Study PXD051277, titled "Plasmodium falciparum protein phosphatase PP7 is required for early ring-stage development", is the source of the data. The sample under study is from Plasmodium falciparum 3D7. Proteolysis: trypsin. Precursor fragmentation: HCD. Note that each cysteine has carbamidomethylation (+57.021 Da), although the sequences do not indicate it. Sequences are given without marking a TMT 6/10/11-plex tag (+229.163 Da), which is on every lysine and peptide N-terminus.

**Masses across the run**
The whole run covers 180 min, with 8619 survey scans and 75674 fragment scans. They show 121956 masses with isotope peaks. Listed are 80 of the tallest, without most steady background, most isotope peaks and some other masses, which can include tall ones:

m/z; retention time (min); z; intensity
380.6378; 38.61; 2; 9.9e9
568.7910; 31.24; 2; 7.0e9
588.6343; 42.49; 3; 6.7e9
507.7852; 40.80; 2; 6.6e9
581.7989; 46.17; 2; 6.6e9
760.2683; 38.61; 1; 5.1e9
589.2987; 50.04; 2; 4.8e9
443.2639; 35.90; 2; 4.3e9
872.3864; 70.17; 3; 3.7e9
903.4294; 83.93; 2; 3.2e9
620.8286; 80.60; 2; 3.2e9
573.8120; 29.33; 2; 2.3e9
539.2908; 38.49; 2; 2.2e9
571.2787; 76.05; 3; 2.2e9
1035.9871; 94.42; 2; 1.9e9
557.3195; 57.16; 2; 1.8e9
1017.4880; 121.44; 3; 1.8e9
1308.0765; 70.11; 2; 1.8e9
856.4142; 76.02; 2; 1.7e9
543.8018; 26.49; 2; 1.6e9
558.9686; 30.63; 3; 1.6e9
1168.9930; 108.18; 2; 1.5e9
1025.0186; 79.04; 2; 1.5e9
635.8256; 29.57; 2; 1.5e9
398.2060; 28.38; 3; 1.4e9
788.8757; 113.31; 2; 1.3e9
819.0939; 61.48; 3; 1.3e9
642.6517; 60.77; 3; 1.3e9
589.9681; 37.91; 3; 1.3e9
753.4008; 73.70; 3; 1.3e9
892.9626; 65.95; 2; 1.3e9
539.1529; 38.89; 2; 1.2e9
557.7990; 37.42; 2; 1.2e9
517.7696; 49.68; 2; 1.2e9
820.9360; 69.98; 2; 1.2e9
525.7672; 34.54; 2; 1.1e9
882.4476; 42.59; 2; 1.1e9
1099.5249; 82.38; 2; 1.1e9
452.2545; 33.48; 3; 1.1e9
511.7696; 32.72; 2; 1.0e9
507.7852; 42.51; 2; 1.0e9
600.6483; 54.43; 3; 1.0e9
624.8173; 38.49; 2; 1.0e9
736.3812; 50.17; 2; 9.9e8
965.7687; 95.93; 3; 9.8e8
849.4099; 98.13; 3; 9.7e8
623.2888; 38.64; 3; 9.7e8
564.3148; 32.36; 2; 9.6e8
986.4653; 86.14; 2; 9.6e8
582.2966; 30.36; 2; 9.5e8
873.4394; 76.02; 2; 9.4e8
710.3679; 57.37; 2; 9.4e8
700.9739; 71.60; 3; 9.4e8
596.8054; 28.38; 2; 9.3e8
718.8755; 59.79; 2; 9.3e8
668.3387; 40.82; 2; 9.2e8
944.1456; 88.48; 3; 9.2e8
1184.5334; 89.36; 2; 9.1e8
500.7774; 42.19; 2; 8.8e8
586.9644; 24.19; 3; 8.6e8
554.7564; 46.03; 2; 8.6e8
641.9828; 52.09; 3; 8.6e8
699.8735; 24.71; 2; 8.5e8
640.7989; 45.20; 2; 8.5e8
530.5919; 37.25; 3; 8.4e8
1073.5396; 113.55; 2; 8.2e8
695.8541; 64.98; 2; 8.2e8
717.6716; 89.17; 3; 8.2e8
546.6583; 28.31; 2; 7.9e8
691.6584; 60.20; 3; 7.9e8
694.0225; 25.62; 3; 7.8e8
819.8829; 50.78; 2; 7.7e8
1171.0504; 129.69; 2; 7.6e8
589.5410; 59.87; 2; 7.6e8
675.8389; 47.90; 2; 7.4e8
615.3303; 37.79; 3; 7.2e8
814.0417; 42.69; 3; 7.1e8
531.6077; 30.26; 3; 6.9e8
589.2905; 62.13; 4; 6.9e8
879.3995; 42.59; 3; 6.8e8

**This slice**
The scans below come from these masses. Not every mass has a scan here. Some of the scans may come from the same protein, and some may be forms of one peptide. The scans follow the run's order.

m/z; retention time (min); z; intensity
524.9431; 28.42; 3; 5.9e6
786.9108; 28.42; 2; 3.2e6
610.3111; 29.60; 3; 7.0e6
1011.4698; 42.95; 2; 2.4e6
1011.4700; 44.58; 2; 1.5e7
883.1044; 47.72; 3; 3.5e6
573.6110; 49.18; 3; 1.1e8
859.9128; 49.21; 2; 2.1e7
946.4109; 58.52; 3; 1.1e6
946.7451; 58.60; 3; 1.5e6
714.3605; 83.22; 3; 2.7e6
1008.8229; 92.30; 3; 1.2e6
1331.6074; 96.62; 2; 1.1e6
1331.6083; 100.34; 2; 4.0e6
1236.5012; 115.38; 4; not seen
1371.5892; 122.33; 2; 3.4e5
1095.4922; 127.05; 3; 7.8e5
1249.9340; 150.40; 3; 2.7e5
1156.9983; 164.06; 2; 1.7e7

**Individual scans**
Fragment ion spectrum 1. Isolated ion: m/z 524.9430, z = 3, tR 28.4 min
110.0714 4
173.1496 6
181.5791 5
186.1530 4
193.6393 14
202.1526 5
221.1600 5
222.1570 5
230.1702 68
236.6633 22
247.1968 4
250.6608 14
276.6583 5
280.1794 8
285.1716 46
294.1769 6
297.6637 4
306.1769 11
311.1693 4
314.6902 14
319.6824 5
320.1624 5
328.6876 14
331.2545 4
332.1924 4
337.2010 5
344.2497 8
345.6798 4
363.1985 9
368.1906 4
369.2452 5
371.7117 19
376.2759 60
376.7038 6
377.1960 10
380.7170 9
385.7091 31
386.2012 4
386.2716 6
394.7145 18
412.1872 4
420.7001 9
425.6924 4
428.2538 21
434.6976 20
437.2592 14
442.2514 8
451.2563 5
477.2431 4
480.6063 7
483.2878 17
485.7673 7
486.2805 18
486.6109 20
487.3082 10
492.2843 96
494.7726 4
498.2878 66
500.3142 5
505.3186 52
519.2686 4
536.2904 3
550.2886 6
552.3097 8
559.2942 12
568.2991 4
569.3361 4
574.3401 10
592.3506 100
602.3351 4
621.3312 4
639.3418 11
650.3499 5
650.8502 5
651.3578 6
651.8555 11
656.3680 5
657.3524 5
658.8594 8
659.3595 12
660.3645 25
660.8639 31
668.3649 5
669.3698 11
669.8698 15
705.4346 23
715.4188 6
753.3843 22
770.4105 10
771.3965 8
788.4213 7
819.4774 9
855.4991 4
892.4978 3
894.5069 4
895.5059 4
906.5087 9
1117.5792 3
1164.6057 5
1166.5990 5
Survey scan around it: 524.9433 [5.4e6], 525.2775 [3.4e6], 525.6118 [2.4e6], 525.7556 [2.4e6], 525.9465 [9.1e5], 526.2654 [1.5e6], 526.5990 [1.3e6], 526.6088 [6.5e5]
Candidate sequences:
1) RNS[Phospho]SNLSEK	95%
From: Uncharacterized protein (PF3D7_1239800, Q8I525)
Assignments: y_1 at 376.2759, y_2 at 505.3186, y_3 at 592.3506, y_4 at 705.4346, y_5 at 819.4774, y_6 at 906.5087, b_1 at 386.2716, b_1++ at 193.6393, b_2 at 500.3142, b_2++ at 250.6608, b_5++ at 434.6976, y_2-H2O at 487.3082, y_3-H2O at 574.3401, b_2-NH3 at 483.2878, b_3-H3PO4 at 569.3361, b_3-H3PO4++ at 285.1716, b_4-H3PO4 at 656.3680, b_4-H3PO4++ at 328.6876, b_5-H3PO4 at 770.4105, b_5-H3PO4++ at 385.7091, b_5-H2O++ at 425.6924, b_6-H3PO4++ at 442.2514, b_7-H3PO4++ at 485.7673, b_8-H3PO4++ at 550.2886, precursor-H3PO4+++ at 492.2843, precursor-NH3+++ at 519.2686, cleaved tag at 230.1702

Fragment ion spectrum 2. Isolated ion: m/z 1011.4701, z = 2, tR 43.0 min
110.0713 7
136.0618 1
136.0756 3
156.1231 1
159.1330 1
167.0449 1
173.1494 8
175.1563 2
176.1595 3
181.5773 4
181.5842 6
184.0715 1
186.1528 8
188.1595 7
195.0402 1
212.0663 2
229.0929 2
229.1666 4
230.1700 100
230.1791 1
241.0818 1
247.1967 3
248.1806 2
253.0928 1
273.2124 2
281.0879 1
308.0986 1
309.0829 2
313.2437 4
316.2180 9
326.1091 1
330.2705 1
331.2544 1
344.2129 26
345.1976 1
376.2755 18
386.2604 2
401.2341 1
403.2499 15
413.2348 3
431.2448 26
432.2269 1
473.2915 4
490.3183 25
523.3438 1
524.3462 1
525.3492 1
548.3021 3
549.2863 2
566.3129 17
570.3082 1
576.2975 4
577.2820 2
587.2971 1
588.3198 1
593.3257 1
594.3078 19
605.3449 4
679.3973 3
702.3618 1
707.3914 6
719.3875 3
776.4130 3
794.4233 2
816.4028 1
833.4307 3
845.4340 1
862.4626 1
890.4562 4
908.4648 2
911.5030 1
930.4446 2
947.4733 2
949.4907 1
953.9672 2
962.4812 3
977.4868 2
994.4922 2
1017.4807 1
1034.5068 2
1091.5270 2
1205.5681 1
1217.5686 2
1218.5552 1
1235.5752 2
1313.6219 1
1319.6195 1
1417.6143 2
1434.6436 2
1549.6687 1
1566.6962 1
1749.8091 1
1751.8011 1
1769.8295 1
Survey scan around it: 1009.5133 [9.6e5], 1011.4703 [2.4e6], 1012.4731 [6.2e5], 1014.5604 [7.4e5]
Candidate sequences:
1) NSYISNS[Phospho]NNNDNK	50%
2) NSYIS[Phospho]NSNNNDNK	45%
From: Uncharacterized protein (PF3D7_1239800, Q8I525)
Assignments for the first candidate: y_1 at 376.2755, y_2 at 490.3183, y_3 at 605.3449, y_4 at 719.3875, y_5 at 833.4307, y_6 at 947.4733, b_1 at 344.2129, b_2 at 431.2448, b_3 at 594.3078, b_4 at 707.3914, b_5 at 794.4233, b_6 at 908.4648, y_2-NH3 at 473.2915, y_3-NH3 at 588.3198, y_4-NH3 at 702.3618, y_5-NH3 at 816.4028, y_6-NH3 at 930.4446, y_9-H3PO4 at 1217.5686, b_2-H2O at 413.2348, b_3-H2O at 576.2975, b_3-NH3 at 577.2820, b_5-H2O at 776.4130, b_6-H2O at 890.4562, b_7-H3PO4 at 977.4868, b_8-H3PO4 at 1091.5270, b_9-H3PO4 at 1205.5681, b_10-H3PO4 at 1319.6195, b_11-H3PO4 at 1434.6436, a_1 at 316.2180, a_2 at 403.2499, a_3 at 566.3129, a_4 at 679.3973, precursor-H3PO4++ at 962.4812, NN internal at 229.0929, imm. Y at 136.0756, cleaved tag at 230.1700

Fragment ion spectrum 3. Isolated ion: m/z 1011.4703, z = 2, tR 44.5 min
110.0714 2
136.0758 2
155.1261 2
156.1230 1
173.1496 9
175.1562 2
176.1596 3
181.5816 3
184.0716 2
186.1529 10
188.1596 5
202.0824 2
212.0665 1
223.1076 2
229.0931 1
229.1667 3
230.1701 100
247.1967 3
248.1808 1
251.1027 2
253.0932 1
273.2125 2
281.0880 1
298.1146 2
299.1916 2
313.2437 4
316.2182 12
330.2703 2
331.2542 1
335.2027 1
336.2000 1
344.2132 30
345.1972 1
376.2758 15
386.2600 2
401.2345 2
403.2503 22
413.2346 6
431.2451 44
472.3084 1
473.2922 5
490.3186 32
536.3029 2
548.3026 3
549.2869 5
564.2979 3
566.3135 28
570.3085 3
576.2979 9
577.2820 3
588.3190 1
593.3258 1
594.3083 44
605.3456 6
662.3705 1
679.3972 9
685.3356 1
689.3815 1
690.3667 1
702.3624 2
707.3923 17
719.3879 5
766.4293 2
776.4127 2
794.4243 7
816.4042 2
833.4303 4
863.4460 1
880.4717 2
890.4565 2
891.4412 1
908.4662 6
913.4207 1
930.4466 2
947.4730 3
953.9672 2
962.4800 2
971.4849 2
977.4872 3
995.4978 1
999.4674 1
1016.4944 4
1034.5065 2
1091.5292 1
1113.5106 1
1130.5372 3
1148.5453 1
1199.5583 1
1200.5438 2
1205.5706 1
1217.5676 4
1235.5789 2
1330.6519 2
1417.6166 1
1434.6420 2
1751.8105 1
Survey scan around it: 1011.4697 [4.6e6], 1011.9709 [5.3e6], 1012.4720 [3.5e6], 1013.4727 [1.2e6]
Candidate sequences:
1) NSYISNS[Phospho]NNNDNK	98%
From: Uncharacterized protein (PF3D7_1239800, Q8I525)
Assignments: y_1 at 376.2758, y_2 at 490.3186, y_3 at 605.3456, y_4 at 719.3879, y_5 at 833.4303, y_6 at 947.4730, b_1 at 344.2132, b_2 at 431.2451, b_3 at 594.3083, b_4 at 707.3923, b_5 at 794.4243, b_6 at 908.4662, y_2-H2O at 472.3084, y_2-NH3 at 473.2922, y_3-NH3 at 588.3190, y_4-NH3 at 702.3624, y_5-NH3 at 816.4042, y_6-NH3 at 930.4466, y_7-H3PO4 at 1016.4944, y_8-H3PO4 at 1130.5372, y_9-H3PO4 at 1217.5676, y_10-H3PO4 at 1330.6519, b_2-H2O at 413.2346, b_3-H2O at 576.2979, b_3-NH3 at 577.2820, b_4-H2O at 689.3815, b_4-NH3 at 690.3667, b_5-H2O at 776.4127, b_6-H2O at 890.4565, b_6-NH3 at 891.4412, b_7-H3PO4 at 977.4872, b_8-H3PO4 at 1091.5292, b_9-H3PO4 at 1205.5706, b_11-H3PO4 at 1434.6420, a_1 at 316.2182, a_2 at 403.2503, a_3 at 566.3135, a_4 at 679.3972, a_5 at 766.4293, a_6 at 880.4717, precursor-H3PO4++ at 962.4800, SN-H2O internal at 184.0716, SN internal at 202.0824, SY-CO internal at 223.1076, NN internal at 229.0931, SY internal at 251.1027, imm. Y at 136.0758, cleaved tag at 230.1701

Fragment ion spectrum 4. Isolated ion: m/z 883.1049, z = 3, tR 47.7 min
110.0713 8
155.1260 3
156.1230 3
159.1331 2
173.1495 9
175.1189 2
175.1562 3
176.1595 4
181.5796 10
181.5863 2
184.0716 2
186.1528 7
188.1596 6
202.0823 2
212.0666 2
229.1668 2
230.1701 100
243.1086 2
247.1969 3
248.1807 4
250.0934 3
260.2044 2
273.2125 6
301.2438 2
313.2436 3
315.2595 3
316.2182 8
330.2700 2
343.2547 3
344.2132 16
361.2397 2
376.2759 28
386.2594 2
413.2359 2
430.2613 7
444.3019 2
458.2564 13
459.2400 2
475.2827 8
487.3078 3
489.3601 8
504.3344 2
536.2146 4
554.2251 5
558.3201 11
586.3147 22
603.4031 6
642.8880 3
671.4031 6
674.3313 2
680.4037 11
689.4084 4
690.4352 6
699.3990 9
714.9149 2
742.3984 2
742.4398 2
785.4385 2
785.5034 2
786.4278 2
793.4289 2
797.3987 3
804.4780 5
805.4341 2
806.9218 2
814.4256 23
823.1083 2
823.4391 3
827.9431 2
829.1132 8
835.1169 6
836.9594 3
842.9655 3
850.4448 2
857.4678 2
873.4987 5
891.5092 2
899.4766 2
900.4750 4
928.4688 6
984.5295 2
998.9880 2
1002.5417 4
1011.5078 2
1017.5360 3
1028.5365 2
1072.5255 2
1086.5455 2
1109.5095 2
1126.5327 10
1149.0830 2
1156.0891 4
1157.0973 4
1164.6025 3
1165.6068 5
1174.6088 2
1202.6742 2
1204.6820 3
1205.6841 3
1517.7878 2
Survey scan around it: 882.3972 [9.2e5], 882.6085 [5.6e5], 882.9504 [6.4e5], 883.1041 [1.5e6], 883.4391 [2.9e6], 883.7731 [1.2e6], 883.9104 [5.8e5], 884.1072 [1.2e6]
Candidate sequences:
1) NNQIDNM[Oxidation]DKES[Phospho]NSNLK	99%
From: Uncharacterized protein (PF3D7_1239800, Q8I525)
Assignments: y_1 at 376.2759, y_2 at 489.3601, y_3 at 603.4031, y_4 at 690.4352, y_5 at 804.4780, b_1 at 344.2132, b_2 at 458.2564, b_3 at 586.3147, b_4 at 699.3990, b_5 at 814.4256, b_6 at 928.4688, y_6-H3PO4 at 873.4987, y_7-H3PO4 at 1002.5417, y_8-H3PO4++ at 680.4037, b_5-NH3 at 797.3987, b_7-CH4SO at 1011.5078, b_8-CH4SO at 1126.5327, a_1 at 316.2182, a_2 at 430.2613, a_3 at 558.3201, a_4 at 671.4031, a_5 at 786.4278, a_6 at 900.4750, precursor-H3PO4+++ at 850.4448, cleaved tag at 230.1701

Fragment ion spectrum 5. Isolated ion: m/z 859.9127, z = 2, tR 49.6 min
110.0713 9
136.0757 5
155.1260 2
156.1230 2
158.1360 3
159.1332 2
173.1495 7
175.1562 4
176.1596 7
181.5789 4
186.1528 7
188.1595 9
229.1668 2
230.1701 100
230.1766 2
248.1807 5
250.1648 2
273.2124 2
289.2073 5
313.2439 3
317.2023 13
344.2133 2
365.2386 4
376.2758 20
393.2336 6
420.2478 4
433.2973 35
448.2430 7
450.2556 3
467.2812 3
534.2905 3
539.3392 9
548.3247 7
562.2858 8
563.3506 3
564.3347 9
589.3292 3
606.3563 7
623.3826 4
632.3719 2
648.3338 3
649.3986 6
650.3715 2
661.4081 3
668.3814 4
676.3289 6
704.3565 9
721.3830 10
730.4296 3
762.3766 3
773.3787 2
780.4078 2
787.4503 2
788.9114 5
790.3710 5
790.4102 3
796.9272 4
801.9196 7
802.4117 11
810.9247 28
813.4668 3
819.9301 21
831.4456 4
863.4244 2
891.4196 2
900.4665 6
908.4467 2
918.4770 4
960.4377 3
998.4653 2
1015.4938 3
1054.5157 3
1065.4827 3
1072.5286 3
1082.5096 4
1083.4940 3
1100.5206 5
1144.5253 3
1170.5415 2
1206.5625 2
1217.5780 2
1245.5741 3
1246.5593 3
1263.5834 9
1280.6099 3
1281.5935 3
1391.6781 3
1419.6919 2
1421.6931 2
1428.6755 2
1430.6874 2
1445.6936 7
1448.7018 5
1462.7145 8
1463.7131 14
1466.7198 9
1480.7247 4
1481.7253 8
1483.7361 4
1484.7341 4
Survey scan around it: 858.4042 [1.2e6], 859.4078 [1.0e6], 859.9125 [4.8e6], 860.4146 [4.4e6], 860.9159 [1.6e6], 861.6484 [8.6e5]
Candidate sequences:
1) SMNNNTS[Phospho]IDGK	98%
From: Uncharacterized protein (PF3D7_1239800, Q8I525)
Assignments: y_1 at 376.2758, y_2 at 433.2973, y_3 at 548.3247, y_4 at 661.4081, b_1 at 317.2023, b_2 at 448.2430, b_3 at 562.2858, b_4 at 676.3289, b_5 at 790.3710, b_6 at 891.4196, y_5-H3PO4 at 730.4296, b_7-H3PO4 at 960.4377, b_10-H3PO4 at 1245.5741, a_1 at 289.2073, a_2 at 420.2478, a_3 at 534.2905, a_4 at 648.3338, a_5 at 762.3766, a_6 at 863.4244, precursor-H3PO4++ at 810.9247, cleaved tag at 230.1701
Probable co-eluting peptide: YGRDS[Phospho]YEYK (2+), giving b_2 at 450.2556, y_2 at 539.3392, b_3 at 606.3563, y_3 at 668.3814, b_4 at 721.3830, y_4 at 831.4456

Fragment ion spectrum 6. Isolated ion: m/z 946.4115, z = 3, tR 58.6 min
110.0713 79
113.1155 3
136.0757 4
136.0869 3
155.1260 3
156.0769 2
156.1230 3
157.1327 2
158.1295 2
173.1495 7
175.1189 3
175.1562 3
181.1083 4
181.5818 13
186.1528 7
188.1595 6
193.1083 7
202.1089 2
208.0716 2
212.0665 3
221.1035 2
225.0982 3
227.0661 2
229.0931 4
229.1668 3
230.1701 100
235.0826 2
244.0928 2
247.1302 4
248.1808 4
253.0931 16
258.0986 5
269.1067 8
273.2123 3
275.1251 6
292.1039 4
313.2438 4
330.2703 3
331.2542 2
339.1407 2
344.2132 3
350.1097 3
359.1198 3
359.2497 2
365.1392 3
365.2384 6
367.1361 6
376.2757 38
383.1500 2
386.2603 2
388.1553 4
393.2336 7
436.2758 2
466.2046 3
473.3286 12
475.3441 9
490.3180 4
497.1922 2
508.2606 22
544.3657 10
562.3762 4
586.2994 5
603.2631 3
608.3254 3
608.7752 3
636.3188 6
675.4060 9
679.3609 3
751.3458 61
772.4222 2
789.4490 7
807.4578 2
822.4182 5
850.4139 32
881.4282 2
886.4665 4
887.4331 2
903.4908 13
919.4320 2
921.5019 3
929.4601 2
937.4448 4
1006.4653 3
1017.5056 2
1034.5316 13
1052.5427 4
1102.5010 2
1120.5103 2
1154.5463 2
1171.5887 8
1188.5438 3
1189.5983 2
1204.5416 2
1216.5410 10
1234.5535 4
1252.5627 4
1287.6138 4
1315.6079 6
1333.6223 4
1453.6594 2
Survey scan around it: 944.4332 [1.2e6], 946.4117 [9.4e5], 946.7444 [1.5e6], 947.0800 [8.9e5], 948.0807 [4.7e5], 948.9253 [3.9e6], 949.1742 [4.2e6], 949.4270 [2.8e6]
Candidate sequences:
1) YDQDVSS[Phospho]NNVHHMNNMS[Phospho]VK	90%
2) YDQDVS[Phospho]SNNVHHMNNMS[Phospho]VK	5%
From: Uncharacterized protein (PF3D7_1239800, Q8I525)
Assignments for the first candidate: y_1 at 376.2757, y_2 at 475.3441, y_5 at 887.4331, b_1 at 393.2336, b_2 at 508.2606, b_3 at 636.3188, b_4 at 751.3458, b_5 at 850.4139, b_6 at 937.4448, y_1-NH3 at 359.2497, y_3-H3PO4 at 544.3657, y_4-H3PO4 at 675.4060, y_5-H3PO4 at 789.4490, y_6-H3PO4 at 903.4908, y_7-H3PO4 at 1034.5316, y_8-H3PO4 at 1171.5887, y_8-H3PO4++ at 586.2994, b_6-H2O at 919.4320, b_7-H3PO4 at 1006.4653, b_8-H3PO4 at 1120.5103, b_9-H3PO4 at 1234.5535, b_10-H3PO4 at 1333.6223, a_1 at 365.2384, a_3 at 608.3254, a_5 at 822.4182, NN internal at 229.0931, DQ internal at 244.0928, HH-CO internal at 247.1302, HM internal at 269.1067, HH internal at 275.1251, DQD internal at 359.1198, HMN internal at 383.1500, HMNN internal at 497.1922, imm. H at 110.0713, imm. Y at 136.0757, cleaved tag at 230.1701

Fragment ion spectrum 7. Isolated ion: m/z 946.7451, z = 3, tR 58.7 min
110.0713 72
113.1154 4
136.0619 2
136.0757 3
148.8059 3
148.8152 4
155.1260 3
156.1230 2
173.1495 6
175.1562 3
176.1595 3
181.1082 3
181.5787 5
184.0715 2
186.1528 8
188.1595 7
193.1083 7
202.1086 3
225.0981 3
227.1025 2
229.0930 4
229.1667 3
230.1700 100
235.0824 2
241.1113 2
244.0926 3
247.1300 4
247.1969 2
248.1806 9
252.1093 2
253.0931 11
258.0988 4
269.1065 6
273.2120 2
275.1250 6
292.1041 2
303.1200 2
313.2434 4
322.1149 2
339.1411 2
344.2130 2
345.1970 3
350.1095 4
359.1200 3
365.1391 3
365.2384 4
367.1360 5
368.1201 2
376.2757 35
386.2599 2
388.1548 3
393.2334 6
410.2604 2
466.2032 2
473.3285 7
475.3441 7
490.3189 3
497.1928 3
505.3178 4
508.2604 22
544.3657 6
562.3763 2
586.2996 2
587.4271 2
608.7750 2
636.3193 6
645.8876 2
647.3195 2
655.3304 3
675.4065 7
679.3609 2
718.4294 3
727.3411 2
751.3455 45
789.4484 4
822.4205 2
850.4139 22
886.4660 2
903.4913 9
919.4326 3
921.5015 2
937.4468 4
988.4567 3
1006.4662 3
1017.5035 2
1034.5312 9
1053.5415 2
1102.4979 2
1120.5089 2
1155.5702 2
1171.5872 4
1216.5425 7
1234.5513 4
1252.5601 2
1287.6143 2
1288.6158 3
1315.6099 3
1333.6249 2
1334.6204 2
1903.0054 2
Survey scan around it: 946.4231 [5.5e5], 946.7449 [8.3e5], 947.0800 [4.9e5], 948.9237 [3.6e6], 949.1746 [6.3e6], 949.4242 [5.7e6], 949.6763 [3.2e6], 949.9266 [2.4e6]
Candidate sequences:
1) YDQDVSS[Phospho]NNVHHMNNMS[Phospho]VK selected as M+1	90%
2) YDQDVS[Phospho]SNNVHHMNNMS[Phospho]VK selected as M+1	5%
From: Uncharacterized protein (PF3D7_1239800, Q8I525)
Assignments for the first candidate: y_1 at 376.2757, y_2 at 475.3441, b_1 at 393.2334, b_2 at 508.2604, b_3 at 636.3193, b_4 at 751.3455, b_5 at 850.4139, b_6 at 937.4468, y_3-H3PO4 at 544.3657, y_4-H3PO4 at 675.4065, y_5-H3PO4 at 789.4484, y_6-H3PO4 at 903.4913, y_7-H3PO4 at 1034.5312, y_8-H3PO4 at 1171.5872, y_8-H3PO4++ at 586.2996, b_6-H2O at 919.4326, b_7-H3PO4 at 1006.4662, b_8-H3PO4 at 1120.5089, b_9-H3PO4 at 1234.5513, b_10-H3PO4 at 1333.6249, a_1 at 365.2384, a_5 at 822.4205, NN internal at 229.0930, HM-CO internal at 241.1113, DQ internal at 244.0926, HH-CO internal at 247.1300, HM internal at 269.1065, HH internal at 275.1250, DQD internal at 359.1200, HMNN internal at 497.1928, imm. H at 110.0713, imm. Y at 136.0757, cleaved tag at 230.1700, b_10-H3PO4 iso1 at 1334.6204

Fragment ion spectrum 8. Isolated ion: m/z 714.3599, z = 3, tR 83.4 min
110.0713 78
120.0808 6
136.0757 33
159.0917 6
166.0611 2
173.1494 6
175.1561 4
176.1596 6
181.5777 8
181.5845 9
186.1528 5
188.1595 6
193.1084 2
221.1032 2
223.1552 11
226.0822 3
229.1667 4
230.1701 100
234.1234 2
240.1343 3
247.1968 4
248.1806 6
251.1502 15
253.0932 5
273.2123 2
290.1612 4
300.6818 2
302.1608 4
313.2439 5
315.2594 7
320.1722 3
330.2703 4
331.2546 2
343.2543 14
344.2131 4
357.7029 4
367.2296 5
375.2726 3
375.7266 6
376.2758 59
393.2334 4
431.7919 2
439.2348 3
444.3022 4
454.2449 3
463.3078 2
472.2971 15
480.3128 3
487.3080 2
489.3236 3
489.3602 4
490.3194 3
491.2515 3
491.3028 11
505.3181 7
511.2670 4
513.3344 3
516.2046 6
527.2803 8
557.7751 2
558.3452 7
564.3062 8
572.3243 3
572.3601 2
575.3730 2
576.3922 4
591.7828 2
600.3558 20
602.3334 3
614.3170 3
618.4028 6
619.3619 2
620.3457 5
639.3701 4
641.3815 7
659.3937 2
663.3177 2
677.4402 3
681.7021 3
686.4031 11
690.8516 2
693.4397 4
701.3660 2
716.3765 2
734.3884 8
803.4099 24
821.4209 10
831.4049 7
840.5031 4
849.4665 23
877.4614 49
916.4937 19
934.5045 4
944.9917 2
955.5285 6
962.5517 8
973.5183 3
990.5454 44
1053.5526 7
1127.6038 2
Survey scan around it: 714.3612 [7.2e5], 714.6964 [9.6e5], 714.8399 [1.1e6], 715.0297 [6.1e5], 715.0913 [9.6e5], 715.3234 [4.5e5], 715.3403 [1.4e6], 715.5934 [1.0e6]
Candidate sequences:
1) LEQNYLHIS[Phospho]NEDK	99%
From: Uncharacterized protein (PF3D7_1239800, Q8I525)
Assignments: y_1 at 376.2758, y_2 at 491.3028, y_3 at 620.3457, y_4 at 734.3884, b_1 at 343.2543, b_2 at 472.2971, b_3 at 600.3558, b_5 at 877.4614, b_6 at 990.5454, b_7 at 1127.6038, b_7++ at 564.3062, y_3-H2O at 602.3334, y_3-NH3++ at 302.1608, y_4-H2O at 716.3765, y_5-H3PO4 at 803.4099, y_6-H3PO4 at 916.4937, y_7-H3PO4 at 1053.5526, y_7-H3PO4++ at 527.2803, b_6-NH3 at 973.5183, a_1 at 315.2594, a_2 at 444.3022, a_3 at 572.3601, a_5 at 849.4665, a_6 at 962.5517, precursor-H3PO4+++ at 681.7021, LH-CO internal at 223.1552, LH internal at 251.1502, imm. H at 110.0713, imm. Y at 136.0757, cleaved tag at 230.1701

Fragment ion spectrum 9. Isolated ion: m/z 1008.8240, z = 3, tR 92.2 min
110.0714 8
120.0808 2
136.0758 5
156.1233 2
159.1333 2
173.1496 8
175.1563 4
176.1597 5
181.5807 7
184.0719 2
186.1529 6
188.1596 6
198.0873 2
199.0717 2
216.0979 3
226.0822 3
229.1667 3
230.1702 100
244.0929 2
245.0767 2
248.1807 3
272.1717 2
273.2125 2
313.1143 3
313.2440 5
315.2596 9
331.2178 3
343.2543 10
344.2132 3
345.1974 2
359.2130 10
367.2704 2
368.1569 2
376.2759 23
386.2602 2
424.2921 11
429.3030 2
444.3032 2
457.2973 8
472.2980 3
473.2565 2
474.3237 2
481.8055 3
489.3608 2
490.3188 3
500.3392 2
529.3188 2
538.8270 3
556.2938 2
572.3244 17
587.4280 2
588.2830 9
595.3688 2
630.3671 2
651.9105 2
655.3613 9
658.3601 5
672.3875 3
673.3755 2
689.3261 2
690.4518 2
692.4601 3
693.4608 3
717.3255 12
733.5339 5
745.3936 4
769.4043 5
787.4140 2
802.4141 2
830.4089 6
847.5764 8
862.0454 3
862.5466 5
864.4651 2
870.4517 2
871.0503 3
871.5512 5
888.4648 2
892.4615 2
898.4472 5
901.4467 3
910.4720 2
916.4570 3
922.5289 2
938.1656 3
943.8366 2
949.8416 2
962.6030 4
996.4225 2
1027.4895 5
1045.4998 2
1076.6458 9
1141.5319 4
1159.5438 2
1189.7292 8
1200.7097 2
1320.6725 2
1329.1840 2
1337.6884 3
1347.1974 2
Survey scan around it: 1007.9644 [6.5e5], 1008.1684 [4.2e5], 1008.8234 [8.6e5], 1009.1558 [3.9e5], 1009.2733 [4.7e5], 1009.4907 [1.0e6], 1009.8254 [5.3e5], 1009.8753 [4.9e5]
Candidate sequences:
1) LNDTNEENS[Phospho]T[Phospho]TNILNDNKK	45%
2) LNDTNEENS[Phospho]TT[Phospho]NILNDNKK	30%
3) LNDTNEENST[Phospho]T[Phospho]NILNDNKK	20%
From: Uncharacterized protein (PF3D7_1239800, Q8I525)
Assignments for the first candidate: y_1 at 376.2759, y_2 at 733.5339, y_2++ at 367.2704, y_3 at 847.5764, y_3++ at 424.2921, y_4 at 962.6030, y_4++ at 481.8055, y_5 at 1076.6458, y_5++ at 538.8270, y_6 at 1189.7292, y_6++ at 595.3688, y_7++ at 651.9105, b_1 at 343.2543, b_2 at 457.2973, b_3 at 572.3244, b_4 at 673.3755, b_5 at 787.4140, b_6 at 916.4570, b_7 at 1045.4998, b_8 at 1159.5438, b_4-H2O at 655.3613, b_5-H2O at 769.4043, b_6-H2O at 898.4472, b_7-H2O at 1027.4895, b_8-H2O at 1141.5319, a_1 at 315.2596, a_2 at 429.3030, a_6 at 888.4648, cleaved tag at 230.1702

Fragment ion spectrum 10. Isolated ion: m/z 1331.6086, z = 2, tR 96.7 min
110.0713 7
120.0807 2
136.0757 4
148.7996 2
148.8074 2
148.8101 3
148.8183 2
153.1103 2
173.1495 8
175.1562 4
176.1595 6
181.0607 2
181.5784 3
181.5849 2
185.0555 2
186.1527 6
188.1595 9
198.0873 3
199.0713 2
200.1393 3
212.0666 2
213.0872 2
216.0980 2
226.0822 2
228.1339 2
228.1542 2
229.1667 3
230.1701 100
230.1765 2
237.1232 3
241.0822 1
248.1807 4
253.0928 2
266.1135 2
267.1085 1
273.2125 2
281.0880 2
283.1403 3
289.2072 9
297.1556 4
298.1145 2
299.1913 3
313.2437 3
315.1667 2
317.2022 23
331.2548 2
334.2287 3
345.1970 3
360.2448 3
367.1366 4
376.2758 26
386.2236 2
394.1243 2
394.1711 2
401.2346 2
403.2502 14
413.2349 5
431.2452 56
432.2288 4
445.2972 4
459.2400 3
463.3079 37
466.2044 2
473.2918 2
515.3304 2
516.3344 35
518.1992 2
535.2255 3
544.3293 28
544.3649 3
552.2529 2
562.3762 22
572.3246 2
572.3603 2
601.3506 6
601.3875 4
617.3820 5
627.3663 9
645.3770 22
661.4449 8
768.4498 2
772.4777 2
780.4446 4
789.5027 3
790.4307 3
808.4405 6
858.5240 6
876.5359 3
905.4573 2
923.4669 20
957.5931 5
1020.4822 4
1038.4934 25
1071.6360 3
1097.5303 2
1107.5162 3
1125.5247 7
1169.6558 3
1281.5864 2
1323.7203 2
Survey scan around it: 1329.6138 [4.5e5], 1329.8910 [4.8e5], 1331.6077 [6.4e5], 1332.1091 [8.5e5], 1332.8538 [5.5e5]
Candidate sequences:
1) SNITYDDSSS[Phospho]NNVS[Phospho]QVVSK	50%
2) SNITYDDSS[Phospho]SNNVS[Phospho]QVVSK	45%
From: Uncharacterized protein (PF3D7_1224100, Q8I5H6)
Assignments for the first candidate: y_1 at 376.2758, y_2 at 463.3079, y_3 at 562.3762, y_4 at 661.4449, y_5 at 789.5027, b_1 at 317.2022, b_2 at 431.2452, b_3 at 544.3293, b_4 at 645.3770, b_5 at 808.4405, b_6 at 923.4669, b_7 at 1038.4934, b_8 at 1125.5247, y_2-H2O at 445.2972, y_3-H2O at 544.3649, y_5-NH3 at 772.4777, y_6-H3PO4 at 858.5240, y_7-H3PO4 at 957.5931, y_8-H3PO4 at 1071.6360, b_2-H2O at 413.2349, b_4-H2O at 627.3663, b_5-H2O at 790.4307, b_6-H2O at 905.4573, b_7-H2O at 1020.4822, b_8-H2O at 1107.5162, b_10-H3PO4 at 1281.5864, a_1 at 289.2072, a_2 at 403.2502, a_3 at 516.3344, a_4 at 617.3820, a_5 at 780.4446, a_8 at 1097.5303, NI-CO internal at 200.1393, NI internal at 228.1339, YDD internal at 394.1243, imm. Y at 136.0757, cleaved tag at 230.1701

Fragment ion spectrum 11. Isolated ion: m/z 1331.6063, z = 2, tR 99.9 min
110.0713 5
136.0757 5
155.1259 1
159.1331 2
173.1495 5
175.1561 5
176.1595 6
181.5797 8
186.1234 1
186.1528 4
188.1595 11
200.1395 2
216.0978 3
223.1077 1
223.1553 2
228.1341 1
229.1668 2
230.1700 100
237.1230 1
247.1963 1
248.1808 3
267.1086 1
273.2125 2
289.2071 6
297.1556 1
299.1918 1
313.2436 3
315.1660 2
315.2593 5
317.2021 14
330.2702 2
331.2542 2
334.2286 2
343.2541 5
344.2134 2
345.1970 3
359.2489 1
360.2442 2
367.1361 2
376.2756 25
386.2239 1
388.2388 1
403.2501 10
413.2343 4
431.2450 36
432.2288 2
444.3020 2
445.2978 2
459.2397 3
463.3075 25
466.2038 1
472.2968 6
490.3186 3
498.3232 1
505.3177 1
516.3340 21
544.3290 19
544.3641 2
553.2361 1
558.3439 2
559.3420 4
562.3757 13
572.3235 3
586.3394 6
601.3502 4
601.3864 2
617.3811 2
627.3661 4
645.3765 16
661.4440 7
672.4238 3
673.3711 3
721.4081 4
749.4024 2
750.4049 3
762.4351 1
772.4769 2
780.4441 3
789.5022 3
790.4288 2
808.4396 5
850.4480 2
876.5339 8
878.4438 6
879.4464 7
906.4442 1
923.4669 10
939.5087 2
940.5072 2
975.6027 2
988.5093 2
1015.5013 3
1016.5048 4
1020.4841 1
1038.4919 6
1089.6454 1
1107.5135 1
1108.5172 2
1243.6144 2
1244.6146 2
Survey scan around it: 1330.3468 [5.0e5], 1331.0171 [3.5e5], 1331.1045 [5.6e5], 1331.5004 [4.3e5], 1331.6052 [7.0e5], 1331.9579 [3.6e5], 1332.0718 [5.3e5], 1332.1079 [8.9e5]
Candidate sequences:
1) SNITYDDS[Phospho]SS[Phospho]NNVSQVVSK	40%
2) SNITYDDS[Phospho]S[Phospho]SNNVSQVVSK	40%
3) SNITYDDSS[Phospho]S[Phospho]NNVSQVVSK	20%
From: Uncharacterized protein (PF3D7_1224100, Q8I5H6)
Assignments for the first candidate: y_1 at 376.2756, y_2 at 463.3075, y_3 at 562.3757, y_4 at 661.4440, y_5 at 789.5022, y_6 at 876.5339, y_7 at 975.6027, y_8 at 1089.6454, b_1 at 317.2021, b_2 at 431.2450, b_3 at 544.3290, b_4 at 645.3765, b_5 at 808.4396, b_6 at 923.4669, b_7 at 1038.4919, y_1-NH3 at 359.2489, y_2-H2O at 445.2978, y_3-H2O at 544.3641, y_5-NH3 at 772.4769, b_2-H2O at 413.2343, b_4-H2O at 627.3661, b_5-H2O at 790.4288, b_6-NH3 at 906.4442, b_7-H2O at 1020.4841, b_8-H3PO4 at 1107.5135, a_1 at 289.2071, a_2 at 403.2501, a_3 at 516.3340, a_4 at 617.3811, a_5 at 780.4441, NI-CO internal at 200.1395, SQ internal at 216.0978, NI internal at 228.1341, VSQ-H2O internal at 297.1556, VSQ internal at 315.1660, imm. Y at 136.0757, cleaved tag at 230.1700

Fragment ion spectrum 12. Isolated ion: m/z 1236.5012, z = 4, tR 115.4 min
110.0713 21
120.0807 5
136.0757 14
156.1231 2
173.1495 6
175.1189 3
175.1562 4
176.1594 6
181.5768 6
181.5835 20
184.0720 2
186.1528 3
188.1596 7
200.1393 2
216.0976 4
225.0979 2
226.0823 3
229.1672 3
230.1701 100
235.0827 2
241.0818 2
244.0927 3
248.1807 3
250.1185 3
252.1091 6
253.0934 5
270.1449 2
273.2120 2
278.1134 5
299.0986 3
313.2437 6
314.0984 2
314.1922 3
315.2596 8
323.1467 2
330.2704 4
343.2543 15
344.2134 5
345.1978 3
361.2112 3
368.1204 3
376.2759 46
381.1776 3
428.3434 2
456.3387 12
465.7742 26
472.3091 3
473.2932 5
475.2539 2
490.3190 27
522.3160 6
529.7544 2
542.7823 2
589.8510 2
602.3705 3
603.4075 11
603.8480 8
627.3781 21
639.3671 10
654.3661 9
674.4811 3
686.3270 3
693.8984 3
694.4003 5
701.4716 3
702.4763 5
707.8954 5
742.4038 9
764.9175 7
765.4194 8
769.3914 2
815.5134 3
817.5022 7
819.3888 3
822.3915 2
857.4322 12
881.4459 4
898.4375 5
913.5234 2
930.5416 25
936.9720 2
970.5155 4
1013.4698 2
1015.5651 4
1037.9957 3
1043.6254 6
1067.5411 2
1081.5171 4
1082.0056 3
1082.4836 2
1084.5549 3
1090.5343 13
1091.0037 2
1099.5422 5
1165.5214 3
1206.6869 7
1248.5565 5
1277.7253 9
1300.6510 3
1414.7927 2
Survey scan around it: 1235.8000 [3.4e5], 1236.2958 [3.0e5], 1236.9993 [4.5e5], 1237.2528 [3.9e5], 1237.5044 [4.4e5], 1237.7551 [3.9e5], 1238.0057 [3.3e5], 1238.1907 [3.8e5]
Candidate sequences: no reliable match

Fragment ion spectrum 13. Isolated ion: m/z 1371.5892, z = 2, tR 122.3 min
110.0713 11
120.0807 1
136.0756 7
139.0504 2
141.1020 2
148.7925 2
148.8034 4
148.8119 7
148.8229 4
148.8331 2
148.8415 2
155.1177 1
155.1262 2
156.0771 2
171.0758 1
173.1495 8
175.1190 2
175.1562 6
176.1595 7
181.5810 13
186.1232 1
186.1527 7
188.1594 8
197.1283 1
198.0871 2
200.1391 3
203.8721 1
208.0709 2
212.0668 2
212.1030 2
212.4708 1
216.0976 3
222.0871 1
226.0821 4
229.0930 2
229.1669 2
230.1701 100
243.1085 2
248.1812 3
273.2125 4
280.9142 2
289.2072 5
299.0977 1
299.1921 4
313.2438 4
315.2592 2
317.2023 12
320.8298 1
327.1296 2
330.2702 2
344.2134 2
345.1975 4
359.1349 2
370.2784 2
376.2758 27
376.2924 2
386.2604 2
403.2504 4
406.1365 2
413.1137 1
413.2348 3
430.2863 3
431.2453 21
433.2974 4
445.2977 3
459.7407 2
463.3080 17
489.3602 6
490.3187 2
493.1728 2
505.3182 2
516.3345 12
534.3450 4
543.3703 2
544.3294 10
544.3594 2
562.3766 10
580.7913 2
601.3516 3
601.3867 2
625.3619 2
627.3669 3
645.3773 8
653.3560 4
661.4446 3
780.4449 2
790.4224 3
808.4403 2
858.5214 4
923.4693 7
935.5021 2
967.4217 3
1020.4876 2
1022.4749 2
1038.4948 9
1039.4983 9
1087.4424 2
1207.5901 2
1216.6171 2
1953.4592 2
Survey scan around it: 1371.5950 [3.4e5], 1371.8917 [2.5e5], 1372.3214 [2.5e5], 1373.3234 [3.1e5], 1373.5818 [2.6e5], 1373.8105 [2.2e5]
Candidate sequences:
1) SNITYDDS[Phospho]S[Phospho]SNNVS[Phospho]QVVSK	40%
2) SNITYDDS[Phospho]SS[Phospho]NNVS[Phospho]QVVSK	35%
3) SNITYDDSS[Phospho]S[Phospho]NNVS[Phospho]QVVSK	20%
From: Uncharacterized protein (PF3D7_1224100, Q8I5H6)
Assignments for the first candidate: y_1 at 376.2758, y_2 at 463.3080, y_3 at 562.3766, y_4 at 661.4446, b_1 at 317.2023, b_2 at 431.2453, b_3 at 544.3294, b_4 at 645.3773, b_5 at 808.4403, b_6 at 923.4693, b_7 at 1038.4948, y_2-H2O at 445.2977, y_6-H3PO4 at 858.5214, b_2-H2O at 413.2348, b_4-H2O at 627.3669, b_5-H2O at 790.4224, b_7-H2O at 1020.4876, a_1 at 289.2072, a_2 at 403.2504, a_3 at 516.3345, a_5 at 780.4449, imm. Y at 136.0756, cleaved tag at 230.1701, b_7 iso1 at 1039.4983

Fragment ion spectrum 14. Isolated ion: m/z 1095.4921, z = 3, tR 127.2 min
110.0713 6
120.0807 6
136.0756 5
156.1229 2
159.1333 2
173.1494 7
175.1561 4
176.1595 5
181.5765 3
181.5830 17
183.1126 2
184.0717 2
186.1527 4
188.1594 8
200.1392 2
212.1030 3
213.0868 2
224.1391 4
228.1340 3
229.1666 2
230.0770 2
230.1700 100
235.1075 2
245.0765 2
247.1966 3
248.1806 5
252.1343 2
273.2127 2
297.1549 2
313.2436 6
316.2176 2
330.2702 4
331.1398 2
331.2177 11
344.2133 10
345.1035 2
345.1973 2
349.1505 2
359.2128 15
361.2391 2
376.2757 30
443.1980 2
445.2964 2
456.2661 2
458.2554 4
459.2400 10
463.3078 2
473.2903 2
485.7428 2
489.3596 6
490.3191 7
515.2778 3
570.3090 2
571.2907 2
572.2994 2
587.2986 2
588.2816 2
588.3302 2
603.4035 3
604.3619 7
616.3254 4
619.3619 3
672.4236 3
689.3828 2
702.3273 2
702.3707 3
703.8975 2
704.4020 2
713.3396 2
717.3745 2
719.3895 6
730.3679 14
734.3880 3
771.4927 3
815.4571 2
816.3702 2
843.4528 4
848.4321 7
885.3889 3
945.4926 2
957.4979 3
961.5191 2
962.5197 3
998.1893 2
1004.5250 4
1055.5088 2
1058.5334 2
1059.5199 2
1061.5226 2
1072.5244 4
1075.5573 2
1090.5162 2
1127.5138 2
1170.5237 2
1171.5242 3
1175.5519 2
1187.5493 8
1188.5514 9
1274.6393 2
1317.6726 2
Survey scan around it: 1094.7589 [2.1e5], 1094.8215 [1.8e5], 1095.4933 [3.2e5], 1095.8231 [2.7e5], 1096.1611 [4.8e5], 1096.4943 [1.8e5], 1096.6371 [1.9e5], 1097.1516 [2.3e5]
Candidate sequences:
1) NNGTNLNDDIS[Phospho]S[Phospho]LNNSFNIEDNNK	35%
2) NNGTNLNDDIS[Phospho]SLNNS[Phospho]FNIEDNNK	35%
3) NNGTNLNDDISS[Phospho]LNNS[Phospho]FNIEDNNK	25%
From: Uncharacterized protein (PF3D7_1239800, Q8I525)
Assignments for the first candidate: y_1 at 376.2757, y_2 at 490.3191, y_3 at 604.3619, y_4 at 719.3895, y_5 at 848.4321, y_6 at 961.5191, y_7 at 1075.5573, b_1 at 344.2133, b_2 at 458.2554, b_3 at 515.2778, b_4 at 616.3254, b_5 at 730.3679, b_6 at 843.4528, b_7 at 957.4979, b_8 at 1072.5244, b_9 at 1187.5493, y_2-NH3 at 473.2903, y_7-NH3 at 1058.5334, b_5-NH3 at 713.3396, b_9-NH3 at 1170.5237, a_1 at 316.2176, a_4 at 588.3302, a_5 at 702.3707, a_6 at 815.4571, NSF-H2O internal at 331.1398, NDD internal at 345.1035, NSF internal at 349.1505, imm. F at 120.0807, cleaved tag at 230.1700, b_9-NH3 iso1 at 1171.5242, b_9 iso1 at 1188.5514

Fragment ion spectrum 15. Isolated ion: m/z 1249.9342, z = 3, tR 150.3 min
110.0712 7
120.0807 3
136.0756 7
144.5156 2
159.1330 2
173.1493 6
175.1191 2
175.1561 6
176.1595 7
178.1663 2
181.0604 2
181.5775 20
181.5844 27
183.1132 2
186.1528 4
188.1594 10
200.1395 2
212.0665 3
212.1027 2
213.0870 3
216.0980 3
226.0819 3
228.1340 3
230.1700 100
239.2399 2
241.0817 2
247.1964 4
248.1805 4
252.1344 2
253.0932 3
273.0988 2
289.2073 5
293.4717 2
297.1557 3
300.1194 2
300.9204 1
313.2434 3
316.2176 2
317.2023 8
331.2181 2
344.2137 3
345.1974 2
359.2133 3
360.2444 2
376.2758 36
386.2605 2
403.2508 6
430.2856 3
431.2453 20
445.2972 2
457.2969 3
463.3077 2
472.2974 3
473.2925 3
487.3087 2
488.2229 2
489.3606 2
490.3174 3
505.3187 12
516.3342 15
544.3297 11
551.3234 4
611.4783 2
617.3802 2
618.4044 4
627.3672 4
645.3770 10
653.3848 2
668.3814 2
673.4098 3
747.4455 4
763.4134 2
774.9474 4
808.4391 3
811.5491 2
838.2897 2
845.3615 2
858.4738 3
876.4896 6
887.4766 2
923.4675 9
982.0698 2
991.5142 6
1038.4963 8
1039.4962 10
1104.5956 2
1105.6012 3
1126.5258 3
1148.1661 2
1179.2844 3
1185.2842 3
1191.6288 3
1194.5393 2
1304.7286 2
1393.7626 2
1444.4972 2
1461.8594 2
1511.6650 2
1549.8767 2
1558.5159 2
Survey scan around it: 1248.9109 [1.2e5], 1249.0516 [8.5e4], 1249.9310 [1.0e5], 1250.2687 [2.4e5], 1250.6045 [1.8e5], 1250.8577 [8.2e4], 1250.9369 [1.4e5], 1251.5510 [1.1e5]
Candidate sequences:
1) SNITYDDS[Phospho]SSNNVS[Phospho]QVVSKIDEEIEK	25%
2) SNITYDDS[Phospho]SS[Phospho]NNVSQVVSKIDEEIEK	20%
3) SNITYDDSS[Phospho]SNNVS[Phospho]QVVSKIDEEIEK	15%
4) SNITYDDSS[Phospho]S[Phospho]NNVSQVVSKIDEEIEK	15%
From: Uncharacterized protein (PF3D7_1224100, Q8I5H6), if the peptide is right
Assignments for the first candidate: y_1 at 376.2758, y_2 at 505.3187, y_3 at 618.4044, y_4 at 747.4455, y_5 at 876.4896, y_6 at 991.5142, y_7 at 1104.5956, y_8 at 1461.8594, y_9++ at 774.9474, b_1 at 317.2023, b_2 at 431.2453, b_3 at 544.3297, b_4 at 645.3770, b_5 at 808.4391, b_6 at 923.4675, b_7 at 1038.4963, y_2-H2O at 487.3087, y_5-H2O at 858.4738, b_4-H2O at 627.3672, b_9-H3PO4 at 1194.5393, a_1 at 289.2073, a_2 at 403.2508, a_3 at 516.3342, a_4 at 617.3802, SKID internal at 673.4098, imm. Y at 136.0756, cleaved tag at 230.1700, b_7 iso1 at 1039.4962, y_7 iso1 at 1105.6012

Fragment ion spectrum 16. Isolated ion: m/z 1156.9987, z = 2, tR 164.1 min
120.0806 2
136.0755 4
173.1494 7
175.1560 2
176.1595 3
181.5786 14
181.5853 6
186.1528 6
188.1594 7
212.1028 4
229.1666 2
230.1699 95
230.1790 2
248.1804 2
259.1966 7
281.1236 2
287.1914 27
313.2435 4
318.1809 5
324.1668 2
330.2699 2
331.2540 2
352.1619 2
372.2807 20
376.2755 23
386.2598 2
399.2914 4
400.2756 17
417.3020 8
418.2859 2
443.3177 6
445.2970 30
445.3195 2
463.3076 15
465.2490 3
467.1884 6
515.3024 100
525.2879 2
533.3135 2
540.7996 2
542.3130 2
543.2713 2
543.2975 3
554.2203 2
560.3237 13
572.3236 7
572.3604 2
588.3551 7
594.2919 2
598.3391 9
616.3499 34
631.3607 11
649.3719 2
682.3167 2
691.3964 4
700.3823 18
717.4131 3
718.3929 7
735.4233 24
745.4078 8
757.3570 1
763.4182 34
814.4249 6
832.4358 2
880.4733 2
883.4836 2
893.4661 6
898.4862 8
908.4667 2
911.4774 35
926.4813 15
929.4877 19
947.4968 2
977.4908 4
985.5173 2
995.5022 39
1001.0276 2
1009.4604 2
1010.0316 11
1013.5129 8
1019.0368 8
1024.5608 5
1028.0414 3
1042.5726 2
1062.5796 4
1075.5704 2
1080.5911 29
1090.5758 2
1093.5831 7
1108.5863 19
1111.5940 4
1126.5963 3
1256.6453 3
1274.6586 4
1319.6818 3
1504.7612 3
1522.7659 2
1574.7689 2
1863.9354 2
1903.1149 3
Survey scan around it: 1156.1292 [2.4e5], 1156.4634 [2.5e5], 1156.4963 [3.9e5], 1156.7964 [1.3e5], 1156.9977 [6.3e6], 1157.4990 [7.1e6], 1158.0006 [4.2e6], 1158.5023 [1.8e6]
Candidate sequences:
1) GLDTFYS[Phospho]LPNS[Phospho]ADS[Phospho]K	70%
2) GLDTFY[Phospho]S[Phospho]LPNSADS[Phospho]K	5%
From: Uncharacterized protein (PF3D7_1239800, Q8I525), if the peptide is right
Assignments for the first candidate: y_1 at 376.2755, y_2 at 543.2713, y_7++ at 554.2203, b_1 at 287.1914, b_2 at 400.2756, b_3 at 515.3024, b_4 at 616.3499, b_5 at 763.4182, b_6 at 926.4813, y_2-H3PO4 at 445.2970, y_3-H3PO4 at 560.3237, y_4-H3PO4 at 631.3607, y_7-H3PO4 at 1009.4604, b_4-H2O at 598.3391, b_5-H2O at 745.4078, b_6-H2O at 908.4667, b_7-H3PO4 at 995.5022, b_8-H3PO4 at 1108.5863, b_10-H3PO4 at 1319.6818, a_1 at 259.1966, a_2 at 372.2807, a_4 at 588.3551, a_5 at 735.4233, a_6 at 898.4862, PN internal at 212.1028, imm. F at 120.0806, imm. Y at 136.0755, cleaved tag at 230.1699

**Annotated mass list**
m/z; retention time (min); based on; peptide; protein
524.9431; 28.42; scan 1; RNS[Phospho]SNLSEK; Uncharacterized protein (Q8I525)
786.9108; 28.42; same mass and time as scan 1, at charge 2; RNS[Phospho]SNLSEK; Uncharacterized protein (Q8I525)
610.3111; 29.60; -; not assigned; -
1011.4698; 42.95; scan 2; NSYISNS[Phospho]NNNDNK (site uncertain); Uncharacterized protein (Q8I525)
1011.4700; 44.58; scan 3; NSYISNS[Phospho]NNNDNK; Uncharacterized protein (Q8I525)
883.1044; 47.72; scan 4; NNQIDNM[Oxidation]DKES[Phospho]NSNLK; Uncharacterized protein (Q8I525)
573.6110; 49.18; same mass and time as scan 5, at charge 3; SMNNNTS[Phospho]IDGK; Uncharacterized protein (Q8I525)
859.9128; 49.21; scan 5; SMNNNTS[Phospho]IDGK; Uncharacterized protein (Q8I525)
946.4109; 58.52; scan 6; YDQDVSS[Phospho]NNVHHMNNMS[Phospho]VK (site uncertain); Uncharacterized protein (Q8I525)
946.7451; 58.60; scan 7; YDQDVSS[Phospho]NNVHHMNNMS[Phospho]VK selected as M+1 (site uncertain); Uncharacterized protein (Q8I525)
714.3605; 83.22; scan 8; LEQNYLHIS[Phospho]NEDK; Uncharacterized protein (Q8I525)
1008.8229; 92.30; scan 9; LNDTNEENS[Phospho]T[Phospho]TNILNDNKK (site uncertain); Uncharacterized protein (Q8I525)
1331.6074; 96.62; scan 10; SNITYDDSSS[Phospho]NNVS[Phospho]QVVSK (site uncertain); Uncharacterized protein (Q8I5H6)
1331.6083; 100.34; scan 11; SNITYDDS[Phospho]SS[Phospho]NNVSQVVSK (site uncertain); Uncharacterized protein (Q8I5H6)
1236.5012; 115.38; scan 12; not assigned; -
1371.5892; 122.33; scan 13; SNITYDDS[Phospho]S[Phospho]SNNVS[Phospho]QVVSK (site uncertain); Uncharacterized protein (Q8I5H6)
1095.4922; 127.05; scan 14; NNGTNLNDDIS[Phospho]S[Phospho]LNNSFNIEDNNK (site uncertain); Uncharacterized protein (Q8I525)
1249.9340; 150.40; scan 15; SNITYDDS[Phospho]SSNNVS[Phospho]QVVSKIDEEIEK (only a guess); Uncharacterized protein (Q8I5H6), if the peptide is right
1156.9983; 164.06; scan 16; GLDTFYS[Phospho]LPNS[Phospho]ADS[Phospho]K (uncertain); Uncharacterized protein (Q8I525), if the peptide is right

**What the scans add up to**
- Scans 1, 2, 3, 4, 5, 6, 7, 8, 9 and 14: 8 peptides of Uncharacterized protein (PF3D7_1239800, Q8I525). These scans cover residues 906-916, 2086-2109, 2724-2742, 3115-3130, 3223-3241, 3487-3508 and 3671-3683 of its 5767 residues. Scan 16 may belong here too.